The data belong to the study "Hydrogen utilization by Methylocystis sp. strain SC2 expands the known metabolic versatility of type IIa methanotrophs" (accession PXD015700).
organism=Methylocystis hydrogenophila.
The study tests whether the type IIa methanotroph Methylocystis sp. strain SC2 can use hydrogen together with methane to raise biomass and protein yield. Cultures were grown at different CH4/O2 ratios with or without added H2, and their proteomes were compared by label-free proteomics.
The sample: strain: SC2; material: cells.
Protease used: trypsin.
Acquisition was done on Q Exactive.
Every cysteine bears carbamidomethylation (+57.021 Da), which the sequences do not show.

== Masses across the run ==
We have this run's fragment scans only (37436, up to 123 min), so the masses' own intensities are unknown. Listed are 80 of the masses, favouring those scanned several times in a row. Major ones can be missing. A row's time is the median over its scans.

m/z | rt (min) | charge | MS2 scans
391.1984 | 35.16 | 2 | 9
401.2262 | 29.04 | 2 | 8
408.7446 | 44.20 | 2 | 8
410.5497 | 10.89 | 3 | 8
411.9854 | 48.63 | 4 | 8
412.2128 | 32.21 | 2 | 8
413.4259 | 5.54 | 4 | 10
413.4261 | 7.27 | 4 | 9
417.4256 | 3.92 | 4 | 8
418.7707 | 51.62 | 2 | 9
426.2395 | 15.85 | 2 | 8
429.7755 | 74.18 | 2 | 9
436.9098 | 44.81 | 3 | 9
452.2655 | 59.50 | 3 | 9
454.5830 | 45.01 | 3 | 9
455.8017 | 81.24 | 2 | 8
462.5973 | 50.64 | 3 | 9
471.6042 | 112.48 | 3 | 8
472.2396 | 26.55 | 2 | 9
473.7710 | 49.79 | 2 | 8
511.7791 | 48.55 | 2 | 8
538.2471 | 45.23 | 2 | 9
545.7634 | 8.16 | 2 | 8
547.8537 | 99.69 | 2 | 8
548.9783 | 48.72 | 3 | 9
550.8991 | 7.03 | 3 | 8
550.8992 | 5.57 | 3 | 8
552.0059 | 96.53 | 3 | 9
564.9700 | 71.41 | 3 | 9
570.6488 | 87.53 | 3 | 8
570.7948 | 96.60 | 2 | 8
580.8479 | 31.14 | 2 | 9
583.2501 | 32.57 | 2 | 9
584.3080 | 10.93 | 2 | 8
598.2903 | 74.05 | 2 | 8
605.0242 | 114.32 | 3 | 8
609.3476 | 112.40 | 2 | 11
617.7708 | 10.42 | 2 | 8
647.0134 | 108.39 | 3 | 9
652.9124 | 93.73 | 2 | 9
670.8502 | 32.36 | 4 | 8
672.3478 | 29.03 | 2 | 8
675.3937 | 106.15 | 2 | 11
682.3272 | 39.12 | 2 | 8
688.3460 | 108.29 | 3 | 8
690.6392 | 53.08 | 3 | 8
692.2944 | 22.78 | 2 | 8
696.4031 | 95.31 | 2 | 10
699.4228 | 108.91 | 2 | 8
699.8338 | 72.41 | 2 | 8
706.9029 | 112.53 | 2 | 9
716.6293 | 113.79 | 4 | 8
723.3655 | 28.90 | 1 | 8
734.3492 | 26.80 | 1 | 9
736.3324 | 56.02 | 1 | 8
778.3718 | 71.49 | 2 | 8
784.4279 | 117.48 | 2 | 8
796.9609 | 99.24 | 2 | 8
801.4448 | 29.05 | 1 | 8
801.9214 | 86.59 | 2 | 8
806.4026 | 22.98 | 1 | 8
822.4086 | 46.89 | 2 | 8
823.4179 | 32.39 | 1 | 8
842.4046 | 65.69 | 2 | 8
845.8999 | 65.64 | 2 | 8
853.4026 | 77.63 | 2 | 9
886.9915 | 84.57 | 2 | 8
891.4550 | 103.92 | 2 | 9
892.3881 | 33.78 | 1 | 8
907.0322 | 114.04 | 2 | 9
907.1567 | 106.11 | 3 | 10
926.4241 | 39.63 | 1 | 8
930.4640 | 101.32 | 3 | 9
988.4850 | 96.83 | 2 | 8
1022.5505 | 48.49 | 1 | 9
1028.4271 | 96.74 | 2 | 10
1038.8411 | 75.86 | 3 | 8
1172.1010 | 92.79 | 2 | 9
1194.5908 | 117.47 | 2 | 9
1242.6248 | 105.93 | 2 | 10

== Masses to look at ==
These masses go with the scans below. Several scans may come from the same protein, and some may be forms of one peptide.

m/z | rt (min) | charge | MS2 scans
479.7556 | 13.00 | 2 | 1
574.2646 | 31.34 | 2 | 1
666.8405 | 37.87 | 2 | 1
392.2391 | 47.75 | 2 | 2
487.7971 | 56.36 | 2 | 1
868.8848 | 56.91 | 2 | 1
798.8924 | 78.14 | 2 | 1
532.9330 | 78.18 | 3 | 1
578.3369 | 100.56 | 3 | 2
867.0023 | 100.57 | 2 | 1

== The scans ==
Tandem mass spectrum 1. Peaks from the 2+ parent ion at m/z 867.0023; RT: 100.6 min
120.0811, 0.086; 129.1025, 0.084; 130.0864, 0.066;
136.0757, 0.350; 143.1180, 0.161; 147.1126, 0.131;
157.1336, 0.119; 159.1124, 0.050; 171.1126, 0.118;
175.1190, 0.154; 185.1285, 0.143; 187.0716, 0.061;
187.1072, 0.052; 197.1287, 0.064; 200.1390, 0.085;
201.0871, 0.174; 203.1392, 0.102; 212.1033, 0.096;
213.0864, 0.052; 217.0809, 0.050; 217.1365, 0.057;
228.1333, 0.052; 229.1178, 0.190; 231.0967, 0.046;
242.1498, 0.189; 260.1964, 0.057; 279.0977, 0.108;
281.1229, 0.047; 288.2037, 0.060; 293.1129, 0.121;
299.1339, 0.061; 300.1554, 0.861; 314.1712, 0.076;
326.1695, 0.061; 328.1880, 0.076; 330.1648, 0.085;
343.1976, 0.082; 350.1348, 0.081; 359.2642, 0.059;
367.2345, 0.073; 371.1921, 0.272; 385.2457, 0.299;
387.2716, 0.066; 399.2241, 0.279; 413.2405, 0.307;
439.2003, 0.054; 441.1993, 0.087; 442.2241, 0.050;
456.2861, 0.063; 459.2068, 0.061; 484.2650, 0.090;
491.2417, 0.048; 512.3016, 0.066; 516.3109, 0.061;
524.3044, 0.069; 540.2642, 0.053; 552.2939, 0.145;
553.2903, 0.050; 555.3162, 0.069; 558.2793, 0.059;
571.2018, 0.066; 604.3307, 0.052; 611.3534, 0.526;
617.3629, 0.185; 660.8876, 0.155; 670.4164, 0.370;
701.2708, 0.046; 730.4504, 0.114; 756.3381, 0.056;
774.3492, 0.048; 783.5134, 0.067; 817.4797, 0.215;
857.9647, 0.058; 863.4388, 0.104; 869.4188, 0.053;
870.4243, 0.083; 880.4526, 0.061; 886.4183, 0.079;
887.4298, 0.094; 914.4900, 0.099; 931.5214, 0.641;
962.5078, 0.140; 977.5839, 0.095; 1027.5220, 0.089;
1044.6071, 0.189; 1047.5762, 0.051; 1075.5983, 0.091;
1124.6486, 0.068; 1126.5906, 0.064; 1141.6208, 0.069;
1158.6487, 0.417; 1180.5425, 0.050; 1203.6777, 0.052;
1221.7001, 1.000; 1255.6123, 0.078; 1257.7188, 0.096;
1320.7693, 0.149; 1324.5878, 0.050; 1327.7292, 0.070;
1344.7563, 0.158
Hits:
  LDAIVPFGHLPVDVIK	99%
Peak identities:
1221.70  y11
300.16  b3
611.35  y11++
670.42  y6
413.24  b4
385.25  a4
399.22  int DAIV
229.12  b2
660.89  y12++
1320.77  y12
552.29  int PFGHL
147.11  y1
977.58  y9
120.08  Imm-F
129.10  y1-H2O
328.19  int DVI
314.17  int VDV
524.30  int PVDVI
1124.65  y10
130.09  y1-NH3
512.30  b5
456.29  y4-H2O
359.26  y3
260.20  y2
1203.68  y11-H2O

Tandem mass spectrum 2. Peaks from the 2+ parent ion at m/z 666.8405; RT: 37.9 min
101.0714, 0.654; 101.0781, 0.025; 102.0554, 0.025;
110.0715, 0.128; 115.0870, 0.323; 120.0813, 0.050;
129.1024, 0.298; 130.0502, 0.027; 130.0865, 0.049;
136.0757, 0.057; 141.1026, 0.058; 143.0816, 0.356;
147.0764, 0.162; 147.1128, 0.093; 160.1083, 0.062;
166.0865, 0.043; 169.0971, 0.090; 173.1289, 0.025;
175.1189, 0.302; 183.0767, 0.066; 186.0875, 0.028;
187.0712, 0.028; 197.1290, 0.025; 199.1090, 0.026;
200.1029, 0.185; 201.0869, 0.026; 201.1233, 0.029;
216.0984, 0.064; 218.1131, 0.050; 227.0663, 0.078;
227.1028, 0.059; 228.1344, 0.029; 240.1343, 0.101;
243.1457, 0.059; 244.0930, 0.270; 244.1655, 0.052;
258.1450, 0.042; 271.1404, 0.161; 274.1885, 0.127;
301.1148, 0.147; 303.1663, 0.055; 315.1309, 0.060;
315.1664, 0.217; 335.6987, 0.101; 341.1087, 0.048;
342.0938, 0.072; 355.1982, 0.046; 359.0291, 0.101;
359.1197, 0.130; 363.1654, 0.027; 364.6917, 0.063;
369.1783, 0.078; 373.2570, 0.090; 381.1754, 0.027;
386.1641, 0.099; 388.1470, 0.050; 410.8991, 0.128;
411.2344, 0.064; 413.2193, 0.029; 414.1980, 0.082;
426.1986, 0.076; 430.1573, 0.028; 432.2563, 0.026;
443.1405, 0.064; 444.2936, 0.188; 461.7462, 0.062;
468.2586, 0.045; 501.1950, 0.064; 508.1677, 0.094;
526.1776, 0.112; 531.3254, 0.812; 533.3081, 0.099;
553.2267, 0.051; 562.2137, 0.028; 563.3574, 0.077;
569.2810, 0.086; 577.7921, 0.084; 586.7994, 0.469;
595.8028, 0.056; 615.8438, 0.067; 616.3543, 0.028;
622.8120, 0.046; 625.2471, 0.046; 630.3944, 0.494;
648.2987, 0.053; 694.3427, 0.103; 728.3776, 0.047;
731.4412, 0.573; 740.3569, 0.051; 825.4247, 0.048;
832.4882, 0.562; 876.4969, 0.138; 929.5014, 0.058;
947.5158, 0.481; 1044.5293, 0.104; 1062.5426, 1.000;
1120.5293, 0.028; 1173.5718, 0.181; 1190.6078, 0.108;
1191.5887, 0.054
Hits:
  AAQDETSVSAVVR	55%
  AAQEDTSVSAVVR	20%
The order of two neighbouring residues is in doubt.
Peak identities (top candidate):
1062.54  y10
531.33  y5
101.07  Imm-Q
630.39  y6
947.52  y9
586.80  y11-H2O++
143.08  b2
115.09  a2
175.12  y1
244.09  int QD
444.29  y4
200.10  int AQ
1173.57  y11-NH3
271.14  b3
274.19  y2
1190.61  y11
1044.53  y10-H2O
240.13  int VSA-H2O
386.16  b4
373.26  y3
216.10  int QD-CO
315.13  int AQD
243.15  a3
929.50  y9-H2O
595.80  y11++
622.81  y12-NH3++
258.15  int VSA
102.06  Imm-E

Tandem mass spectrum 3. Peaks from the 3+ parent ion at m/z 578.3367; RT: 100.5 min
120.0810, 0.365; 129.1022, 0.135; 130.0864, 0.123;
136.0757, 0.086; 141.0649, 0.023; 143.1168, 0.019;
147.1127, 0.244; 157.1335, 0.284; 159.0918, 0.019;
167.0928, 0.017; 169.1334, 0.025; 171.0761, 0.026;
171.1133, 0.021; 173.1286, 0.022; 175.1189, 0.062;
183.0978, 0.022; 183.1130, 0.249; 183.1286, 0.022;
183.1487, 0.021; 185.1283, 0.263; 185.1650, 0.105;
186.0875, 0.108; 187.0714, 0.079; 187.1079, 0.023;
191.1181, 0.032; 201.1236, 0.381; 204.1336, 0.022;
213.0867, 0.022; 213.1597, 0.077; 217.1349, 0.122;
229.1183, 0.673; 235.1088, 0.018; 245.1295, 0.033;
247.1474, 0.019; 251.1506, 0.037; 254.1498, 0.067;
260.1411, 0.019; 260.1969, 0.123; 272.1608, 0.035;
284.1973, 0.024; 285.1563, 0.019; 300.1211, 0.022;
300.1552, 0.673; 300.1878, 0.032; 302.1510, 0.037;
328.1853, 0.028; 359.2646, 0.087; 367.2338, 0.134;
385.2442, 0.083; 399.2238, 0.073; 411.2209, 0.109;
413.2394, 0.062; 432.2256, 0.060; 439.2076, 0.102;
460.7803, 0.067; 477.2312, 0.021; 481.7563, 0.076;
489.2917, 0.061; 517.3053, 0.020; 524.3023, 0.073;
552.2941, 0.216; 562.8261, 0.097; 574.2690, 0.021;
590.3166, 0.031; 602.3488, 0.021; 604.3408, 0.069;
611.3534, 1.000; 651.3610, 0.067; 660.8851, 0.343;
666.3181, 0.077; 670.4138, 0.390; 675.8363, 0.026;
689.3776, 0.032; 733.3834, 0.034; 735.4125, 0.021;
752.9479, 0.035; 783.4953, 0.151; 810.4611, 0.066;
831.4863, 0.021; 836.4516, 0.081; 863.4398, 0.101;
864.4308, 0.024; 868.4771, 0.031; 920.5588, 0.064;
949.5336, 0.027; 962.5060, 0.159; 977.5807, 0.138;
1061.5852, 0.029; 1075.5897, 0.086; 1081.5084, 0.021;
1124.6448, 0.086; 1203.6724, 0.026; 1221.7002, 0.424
The same neutral mass as scan 1, in a different charge state and at about the same time. Recurring here: that scan's y2, y3, y6, y9, y10, y11, y11++ and y12++.
Hits:
  LDAIVPFGHLPVDVIK	99%
Peak identities:
611.35  y11++
229.12  b2
300.16  b3
1221.70  y11
670.41  y6
201.12  a2
120.08  Imm-F
660.89  y12++
157.13  int AI-CO
185.13  int AI
147.11  y1
552.29  int PFGHL
783.50  y7
977.58  y9
129.10  y1-H2O
130.09  y1-NH3
260.20  y2
217.13  int PF-CO
411.22  int PVDV
185.17  int IV-CO
439.21  int PFGH
562.83  y10++
359.26  y3
1124.64  y10
385.24  a4
187.07  int DA
213.16  int IV
399.22  int DAIV
460.78  y8++
810.46  y15++
920.56  y8
413.24  b4
489.29  y9++
251.15  int HL
302.15  int PFG
752.95  y14++
272.16  a3
245.13  int PF
328.19  int DVI
284.20  int AIV
602.35  y11-H2O++

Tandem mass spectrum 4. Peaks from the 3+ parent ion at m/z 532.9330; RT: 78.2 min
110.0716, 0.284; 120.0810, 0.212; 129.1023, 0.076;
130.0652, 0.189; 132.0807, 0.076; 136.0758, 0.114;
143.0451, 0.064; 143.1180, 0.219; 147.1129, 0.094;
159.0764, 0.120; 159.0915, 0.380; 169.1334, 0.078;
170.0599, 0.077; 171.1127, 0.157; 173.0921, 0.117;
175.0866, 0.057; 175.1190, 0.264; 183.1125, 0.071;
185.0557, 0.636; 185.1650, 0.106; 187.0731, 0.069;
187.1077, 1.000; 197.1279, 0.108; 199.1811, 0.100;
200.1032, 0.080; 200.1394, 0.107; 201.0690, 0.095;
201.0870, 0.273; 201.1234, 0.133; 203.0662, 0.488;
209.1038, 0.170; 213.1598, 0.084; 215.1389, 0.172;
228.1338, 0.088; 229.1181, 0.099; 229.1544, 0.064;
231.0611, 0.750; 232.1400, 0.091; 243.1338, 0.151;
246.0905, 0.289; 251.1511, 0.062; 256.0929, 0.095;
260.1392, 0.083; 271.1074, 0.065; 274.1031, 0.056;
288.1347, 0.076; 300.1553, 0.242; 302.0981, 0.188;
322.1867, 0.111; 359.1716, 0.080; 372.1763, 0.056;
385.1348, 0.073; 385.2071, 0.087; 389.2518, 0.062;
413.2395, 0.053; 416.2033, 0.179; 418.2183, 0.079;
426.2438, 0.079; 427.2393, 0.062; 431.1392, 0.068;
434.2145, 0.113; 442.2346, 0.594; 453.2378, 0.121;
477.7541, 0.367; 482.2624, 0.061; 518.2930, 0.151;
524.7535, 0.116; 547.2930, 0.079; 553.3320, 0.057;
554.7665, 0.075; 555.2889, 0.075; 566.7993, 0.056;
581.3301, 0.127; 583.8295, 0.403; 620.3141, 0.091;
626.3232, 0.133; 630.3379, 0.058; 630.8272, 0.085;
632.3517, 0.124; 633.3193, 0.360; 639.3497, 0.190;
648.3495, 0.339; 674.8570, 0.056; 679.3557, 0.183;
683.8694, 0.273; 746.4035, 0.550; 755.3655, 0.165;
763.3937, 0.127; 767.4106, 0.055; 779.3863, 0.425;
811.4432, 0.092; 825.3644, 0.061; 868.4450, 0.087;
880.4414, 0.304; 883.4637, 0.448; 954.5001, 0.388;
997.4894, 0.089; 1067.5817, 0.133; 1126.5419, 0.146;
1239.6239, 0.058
Hits:
  DDAEVLAHLDETLR	99%
Peak identities:
231.06  b2
442.23  y7++
746.40  y6
203.07  a2
883.46  y7
583.83  y10++
954.50  y8
477.75  y8++
633.32  y5
648.35  y11++
110.07  Imm-H
683.87  y12++
175.12  y1
300.16  int AEV
639.35  y11-H2O++
302.10  b3
518.29  y4
1067.58  y9
322.19  int LAH
431.14  b4
389.25  y3
274.10  a3
413.24  int AEVL

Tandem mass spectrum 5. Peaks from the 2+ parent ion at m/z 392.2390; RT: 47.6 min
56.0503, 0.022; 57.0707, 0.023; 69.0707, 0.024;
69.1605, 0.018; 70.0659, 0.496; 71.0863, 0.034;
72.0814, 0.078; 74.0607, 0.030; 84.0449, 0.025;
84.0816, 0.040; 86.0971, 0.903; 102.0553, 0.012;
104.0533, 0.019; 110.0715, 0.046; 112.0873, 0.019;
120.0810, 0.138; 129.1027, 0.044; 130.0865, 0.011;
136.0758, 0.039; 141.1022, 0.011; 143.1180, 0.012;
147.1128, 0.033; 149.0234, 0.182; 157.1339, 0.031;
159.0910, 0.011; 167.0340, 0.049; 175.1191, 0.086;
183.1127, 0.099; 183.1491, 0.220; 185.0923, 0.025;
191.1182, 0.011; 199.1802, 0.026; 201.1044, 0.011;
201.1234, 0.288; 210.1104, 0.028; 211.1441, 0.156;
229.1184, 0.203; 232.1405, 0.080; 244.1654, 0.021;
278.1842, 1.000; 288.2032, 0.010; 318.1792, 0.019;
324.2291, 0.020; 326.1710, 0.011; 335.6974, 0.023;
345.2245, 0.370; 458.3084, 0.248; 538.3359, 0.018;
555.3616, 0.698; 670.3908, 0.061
Hits:
  IDPLIGR	99%
Peak identities:
278.18  y5++
86.10  Imm-L/I
555.36  y5
70.07  Imm-P
345.22  y3
201.12  a2
458.31  y4
183.15  int PL-CO
229.12  b2
211.14  int PL
175.12  y1
232.14  y2
670.39  y6
335.70  y6++
324.23  int PLI
112.09  Imm-R-NH3
538.34  y5-NH3
326.17  b3

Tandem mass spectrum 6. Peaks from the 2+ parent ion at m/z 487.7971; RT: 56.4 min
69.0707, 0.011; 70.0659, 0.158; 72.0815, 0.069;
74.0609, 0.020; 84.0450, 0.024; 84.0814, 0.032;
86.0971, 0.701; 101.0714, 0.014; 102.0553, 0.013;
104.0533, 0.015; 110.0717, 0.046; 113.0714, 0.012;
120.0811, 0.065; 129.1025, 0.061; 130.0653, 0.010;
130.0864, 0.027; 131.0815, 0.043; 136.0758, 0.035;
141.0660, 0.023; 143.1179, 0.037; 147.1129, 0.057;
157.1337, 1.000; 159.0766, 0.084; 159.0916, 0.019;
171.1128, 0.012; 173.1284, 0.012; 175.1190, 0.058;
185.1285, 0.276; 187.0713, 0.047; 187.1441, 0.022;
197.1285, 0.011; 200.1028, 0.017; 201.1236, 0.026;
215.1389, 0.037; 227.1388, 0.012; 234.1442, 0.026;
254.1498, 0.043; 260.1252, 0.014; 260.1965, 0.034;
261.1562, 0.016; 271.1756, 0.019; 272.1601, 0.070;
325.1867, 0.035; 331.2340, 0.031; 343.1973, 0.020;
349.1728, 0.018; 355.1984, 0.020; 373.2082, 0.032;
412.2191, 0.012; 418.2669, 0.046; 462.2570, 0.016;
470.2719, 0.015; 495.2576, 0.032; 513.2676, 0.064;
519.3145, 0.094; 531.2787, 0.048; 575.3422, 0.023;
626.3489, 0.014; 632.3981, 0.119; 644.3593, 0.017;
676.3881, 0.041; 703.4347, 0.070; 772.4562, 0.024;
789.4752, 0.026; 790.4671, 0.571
Hits:
  AISALTSAIK	99%
Peak identities:
157.13  a2
86.10  Imm-L/I
790.47  y8
185.13  b2
632.40  y6
519.31  y5
159.08  int SA
272.16  b3
703.43  y7
129.10  y1-H2O
147.11  y1
418.27  y4
254.15  b3-H2O
131.08  int SA-CO
215.14  int LT
325.19  b4-H2O
260.20  y2
84.08  Imm-K-NH3
373.21  int SALT
331.23  y3
130.09  y1-NH3
201.12  int IS
772.46  y8-H2O
141.07  int SA-H2O
187.14  int LT-CO
74.06  Imm-T
343.20  b4
644.36  b7
260.13  int TSA
626.35  b7-H2O
173.13  int IS-CO
197.13  int LT-H2O
Likely interfering peptide: GELTLLDSK [z=2] - b2 187.07, y2 234.14, y3 349.17, y4 462.26, y5 575.34, y6 676.39, y7 789.48

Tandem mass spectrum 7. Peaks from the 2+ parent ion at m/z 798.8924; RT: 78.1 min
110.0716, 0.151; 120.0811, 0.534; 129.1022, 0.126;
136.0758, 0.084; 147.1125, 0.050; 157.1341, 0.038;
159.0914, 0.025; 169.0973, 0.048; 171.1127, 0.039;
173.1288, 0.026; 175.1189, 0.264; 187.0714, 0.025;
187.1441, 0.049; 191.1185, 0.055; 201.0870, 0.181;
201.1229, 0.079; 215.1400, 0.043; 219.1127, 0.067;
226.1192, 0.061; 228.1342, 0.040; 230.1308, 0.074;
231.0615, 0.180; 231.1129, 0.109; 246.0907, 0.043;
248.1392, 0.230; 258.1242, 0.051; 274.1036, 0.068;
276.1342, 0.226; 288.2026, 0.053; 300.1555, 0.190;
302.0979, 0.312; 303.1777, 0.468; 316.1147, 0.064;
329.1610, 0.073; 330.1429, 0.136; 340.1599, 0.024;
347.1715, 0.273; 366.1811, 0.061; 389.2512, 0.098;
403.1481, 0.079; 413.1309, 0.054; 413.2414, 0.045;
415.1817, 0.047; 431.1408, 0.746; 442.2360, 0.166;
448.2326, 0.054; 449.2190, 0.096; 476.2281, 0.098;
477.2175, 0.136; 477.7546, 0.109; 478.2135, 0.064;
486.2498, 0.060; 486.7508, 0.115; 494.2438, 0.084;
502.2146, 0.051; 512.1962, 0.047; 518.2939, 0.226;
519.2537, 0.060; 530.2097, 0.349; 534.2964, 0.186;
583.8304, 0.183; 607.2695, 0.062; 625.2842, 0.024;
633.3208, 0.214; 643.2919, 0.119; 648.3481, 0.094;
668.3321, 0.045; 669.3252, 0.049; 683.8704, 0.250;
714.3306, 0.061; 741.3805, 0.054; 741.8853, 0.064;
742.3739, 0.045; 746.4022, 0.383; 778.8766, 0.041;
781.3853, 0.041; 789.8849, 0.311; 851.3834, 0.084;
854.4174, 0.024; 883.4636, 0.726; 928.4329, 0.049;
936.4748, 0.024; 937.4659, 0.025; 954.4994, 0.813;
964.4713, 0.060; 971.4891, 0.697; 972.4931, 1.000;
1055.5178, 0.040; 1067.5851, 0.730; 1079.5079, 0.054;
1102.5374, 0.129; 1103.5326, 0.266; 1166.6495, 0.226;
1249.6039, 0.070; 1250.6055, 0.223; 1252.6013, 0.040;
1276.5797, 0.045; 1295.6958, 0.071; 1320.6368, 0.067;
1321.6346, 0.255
The same neutral mass as scan 4, at another charge and at about the same time. Shared peaks include scan 4's y7, y7++, y8, y8++, y9, y10++, y11++ and y12++.
Hits:
  DDAEVLAHLDETLR	99%
Peak identities:
954.50  y8
431.14  b4
1067.59  y9
883.46  y7
746.40  y6
530.21  b5
302.10  b3
789.88  parent-H2O++
175.12  y1
683.87  y12++
1166.65  y10
518.29  y4
633.32  y5
300.16  int AEV
534.30  y9++
583.83  y10++
201.09  int AE
231.06  b2
442.24  y7++
110.07  Imm-H
643.29  b6
477.75  y8++
389.25  y3
648.35  y11++
851.38  b8
403.15  a4
1295.70  y11
274.10  a3
741.89  y13++ isotope
316.11  int DAE
714.33  b7
964.47  b9
1079.51  b10
413.13  b4-H2O
741.38  y13++
288.20  y2
502.21  a5
187.14  int TL-CO
415.18  int DAEV
512.20  b5-H2O
413.24  int AEVL
215.14  int TL
937.47  y8-NH3
187.07  int DA
936.47  a9
625.28  b6-H2O

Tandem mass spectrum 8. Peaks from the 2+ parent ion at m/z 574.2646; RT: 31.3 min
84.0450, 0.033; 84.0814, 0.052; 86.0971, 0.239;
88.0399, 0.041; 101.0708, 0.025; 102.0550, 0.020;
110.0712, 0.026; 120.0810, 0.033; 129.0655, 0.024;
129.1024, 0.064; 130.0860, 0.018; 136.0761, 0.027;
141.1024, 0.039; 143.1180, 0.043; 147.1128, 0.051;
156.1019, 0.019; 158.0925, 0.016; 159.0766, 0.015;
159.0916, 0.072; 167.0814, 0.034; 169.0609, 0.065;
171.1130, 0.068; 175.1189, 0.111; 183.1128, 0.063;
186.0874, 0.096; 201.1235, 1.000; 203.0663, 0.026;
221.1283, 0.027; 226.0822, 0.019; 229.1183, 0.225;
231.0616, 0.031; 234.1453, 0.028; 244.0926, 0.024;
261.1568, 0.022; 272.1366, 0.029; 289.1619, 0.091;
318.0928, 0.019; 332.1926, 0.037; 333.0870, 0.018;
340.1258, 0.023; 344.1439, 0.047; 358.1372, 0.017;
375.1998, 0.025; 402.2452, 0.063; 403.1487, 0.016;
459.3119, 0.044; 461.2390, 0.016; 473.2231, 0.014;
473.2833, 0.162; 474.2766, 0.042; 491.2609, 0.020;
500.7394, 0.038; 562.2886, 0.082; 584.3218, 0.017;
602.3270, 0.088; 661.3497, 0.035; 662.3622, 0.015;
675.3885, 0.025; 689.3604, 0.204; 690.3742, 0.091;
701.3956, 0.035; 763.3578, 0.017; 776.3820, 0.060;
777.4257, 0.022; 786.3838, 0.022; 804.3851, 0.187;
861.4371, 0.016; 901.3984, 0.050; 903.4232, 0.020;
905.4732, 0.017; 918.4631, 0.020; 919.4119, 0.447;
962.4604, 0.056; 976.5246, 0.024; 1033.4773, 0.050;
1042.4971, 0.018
Hits:
  DLDDSEAINR	99%
Peak identities:
201.12  a2
919.41  y8
86.10  Imm-L/I
229.12  b2
689.36  y6
804.39  y7
473.28  y4
175.12  y1
289.16  y2
602.33  y5
402.25  y3
901.40  y8-H2O
344.14  b3
88.04  a1
84.05  Imm-E-H2O
231.06  int DD
272.14  y2-NH3
203.07  int DS
102.06  Imm-E
318.09  int DDS
403.15  int DSEA
158.09  y1-NH3

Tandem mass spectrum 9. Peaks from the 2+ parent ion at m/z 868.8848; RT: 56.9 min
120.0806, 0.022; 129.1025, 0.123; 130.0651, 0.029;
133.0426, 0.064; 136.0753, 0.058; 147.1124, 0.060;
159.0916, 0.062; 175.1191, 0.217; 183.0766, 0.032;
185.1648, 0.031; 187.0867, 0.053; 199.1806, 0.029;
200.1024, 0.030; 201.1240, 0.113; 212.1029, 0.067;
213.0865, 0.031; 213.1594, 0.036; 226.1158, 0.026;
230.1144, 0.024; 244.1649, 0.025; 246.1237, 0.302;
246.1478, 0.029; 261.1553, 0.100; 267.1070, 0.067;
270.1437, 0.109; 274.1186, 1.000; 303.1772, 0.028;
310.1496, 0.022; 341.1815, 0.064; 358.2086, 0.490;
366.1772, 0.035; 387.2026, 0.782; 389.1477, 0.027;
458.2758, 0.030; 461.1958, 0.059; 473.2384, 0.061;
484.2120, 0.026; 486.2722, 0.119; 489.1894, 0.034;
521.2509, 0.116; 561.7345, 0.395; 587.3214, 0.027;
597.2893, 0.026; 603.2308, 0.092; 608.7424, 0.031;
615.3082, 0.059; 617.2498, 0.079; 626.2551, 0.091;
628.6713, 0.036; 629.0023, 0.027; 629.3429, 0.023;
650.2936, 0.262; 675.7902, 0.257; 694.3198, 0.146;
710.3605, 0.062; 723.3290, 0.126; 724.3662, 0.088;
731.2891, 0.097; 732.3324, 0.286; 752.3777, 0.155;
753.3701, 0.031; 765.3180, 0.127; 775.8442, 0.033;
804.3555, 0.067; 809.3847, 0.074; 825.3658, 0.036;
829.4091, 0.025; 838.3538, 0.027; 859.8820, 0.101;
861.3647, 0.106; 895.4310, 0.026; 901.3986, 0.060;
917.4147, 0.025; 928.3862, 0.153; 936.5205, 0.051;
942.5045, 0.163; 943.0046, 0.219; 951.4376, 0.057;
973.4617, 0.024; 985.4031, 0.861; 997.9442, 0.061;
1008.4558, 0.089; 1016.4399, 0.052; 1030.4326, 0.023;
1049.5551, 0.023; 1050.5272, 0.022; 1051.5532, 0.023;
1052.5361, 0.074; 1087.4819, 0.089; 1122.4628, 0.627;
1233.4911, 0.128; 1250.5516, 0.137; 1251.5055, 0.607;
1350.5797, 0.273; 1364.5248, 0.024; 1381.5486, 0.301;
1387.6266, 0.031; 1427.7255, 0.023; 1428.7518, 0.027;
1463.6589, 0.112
Hits:
  SWLVEHGYDEAM(+15.99)GAR	99%
Peak identities:
274.12  b2
985.40  y9
387.20  b3
1122.46  y10
1251.51  y11
561.73  y10++
246.12  a2
732.33  y13++
1350.58  y12
650.29  y6
675.79  y12++
175.12  y1
752.38  b6
928.39  y8
1233.49  y11-H2O
765.32  y7
723.33  y13-H2O++
486.27  b4
521.25  y5
1463.66  y13
859.88  parent-H2O++
626.26  y11++
1087.48  b9
617.25  y11-H2O++
809.38  b7
267.11  int EH
159.09  Imm-W
615.31  b5
136.08  Imm-Y
213.16  int LV
825.37  y14++
366.18  int VEH
185.16  int LV-CO
458.28  a4
303.18  y3
587.32  a5

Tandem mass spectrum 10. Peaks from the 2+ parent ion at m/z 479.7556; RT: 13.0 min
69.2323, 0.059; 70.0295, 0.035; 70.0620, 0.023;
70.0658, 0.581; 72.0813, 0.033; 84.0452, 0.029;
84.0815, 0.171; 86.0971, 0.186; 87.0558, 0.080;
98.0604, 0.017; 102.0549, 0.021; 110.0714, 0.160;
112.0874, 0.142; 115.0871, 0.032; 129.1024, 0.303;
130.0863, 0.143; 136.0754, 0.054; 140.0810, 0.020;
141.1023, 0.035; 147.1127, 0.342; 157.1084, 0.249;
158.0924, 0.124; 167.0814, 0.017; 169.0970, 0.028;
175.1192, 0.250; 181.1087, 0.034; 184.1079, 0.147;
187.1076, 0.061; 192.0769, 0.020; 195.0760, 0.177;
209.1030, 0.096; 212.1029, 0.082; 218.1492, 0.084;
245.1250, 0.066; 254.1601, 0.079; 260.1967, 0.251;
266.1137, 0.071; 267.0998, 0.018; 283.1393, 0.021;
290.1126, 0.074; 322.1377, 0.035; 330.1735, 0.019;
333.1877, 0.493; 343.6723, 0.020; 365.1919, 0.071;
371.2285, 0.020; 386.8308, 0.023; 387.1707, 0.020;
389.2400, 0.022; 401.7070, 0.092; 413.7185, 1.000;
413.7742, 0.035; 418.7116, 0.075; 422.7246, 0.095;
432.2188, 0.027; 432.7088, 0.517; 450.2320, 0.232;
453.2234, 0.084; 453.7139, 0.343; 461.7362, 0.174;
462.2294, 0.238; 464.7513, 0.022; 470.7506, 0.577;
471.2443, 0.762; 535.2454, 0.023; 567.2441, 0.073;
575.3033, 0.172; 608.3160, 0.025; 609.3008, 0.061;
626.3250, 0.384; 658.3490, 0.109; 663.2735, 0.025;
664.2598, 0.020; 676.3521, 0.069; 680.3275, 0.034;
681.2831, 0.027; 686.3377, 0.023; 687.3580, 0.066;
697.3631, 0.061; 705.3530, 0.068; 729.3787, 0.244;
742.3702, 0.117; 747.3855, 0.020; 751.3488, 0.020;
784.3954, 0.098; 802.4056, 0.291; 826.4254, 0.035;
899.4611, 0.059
Hits:
  RPGLSDASR	99%
Peak identities:
471.24  parent-NH3++
70.07  Imm-P
470.75  parent-H2O++
333.19  y3
626.33  b6
802.41  y8
175.12  y1
157.11  y1-H2O
86.10  Imm-L/I
112.09  Imm-R-NH3
158.09  y1-NH3
784.40  b8
401.71  y8++
254.16  b2
705.35  y7
245.13  y2-NH3
697.36  b7
609.30  b6-NH3
608.32  b6-H2O
535.25  y5
Likely interfering peptide: NPATGEEIK [z=2] - y1 147.11, b2 212.10, y2 260.20, b3 283.14, y3 389.24, y5 575.30, y6 676.35, y7 747.39

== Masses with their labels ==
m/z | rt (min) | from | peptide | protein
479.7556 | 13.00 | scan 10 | RPGLSDASR | clpA
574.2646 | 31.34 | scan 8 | DLDDSEAINR | clpA
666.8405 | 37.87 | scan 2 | AAQDETSVSAVVR (uncertain) | -
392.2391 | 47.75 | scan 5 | IDPLIGR | clpA
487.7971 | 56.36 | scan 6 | AISALTSAIK | clpA
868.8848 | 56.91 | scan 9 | SWLVEHGYDEAM(+15.99)GAR | clpA
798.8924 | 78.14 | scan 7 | DDAEVLAHLDETLR | clpA
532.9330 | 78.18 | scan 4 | DDAEVLAHLDETLR | clpA
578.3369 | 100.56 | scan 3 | LDAIVPFGHLPVDVIK | clpA
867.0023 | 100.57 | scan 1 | LDAIVPFGHLPVDVIK | clpA

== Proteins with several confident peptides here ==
- Scans 1, 3, 4, 5, 6, 7, 8, 9 and 10: 7 peptides of ATP-dependent Clp protease ATP-binding subunit ClpA (clpA, A0ABX6EH39, Methylocystis rosea). These scans cover residues 146-154, 199-205, 458-471, 480-489, 639-648, 658-673 and 702-716 of its 812 residues.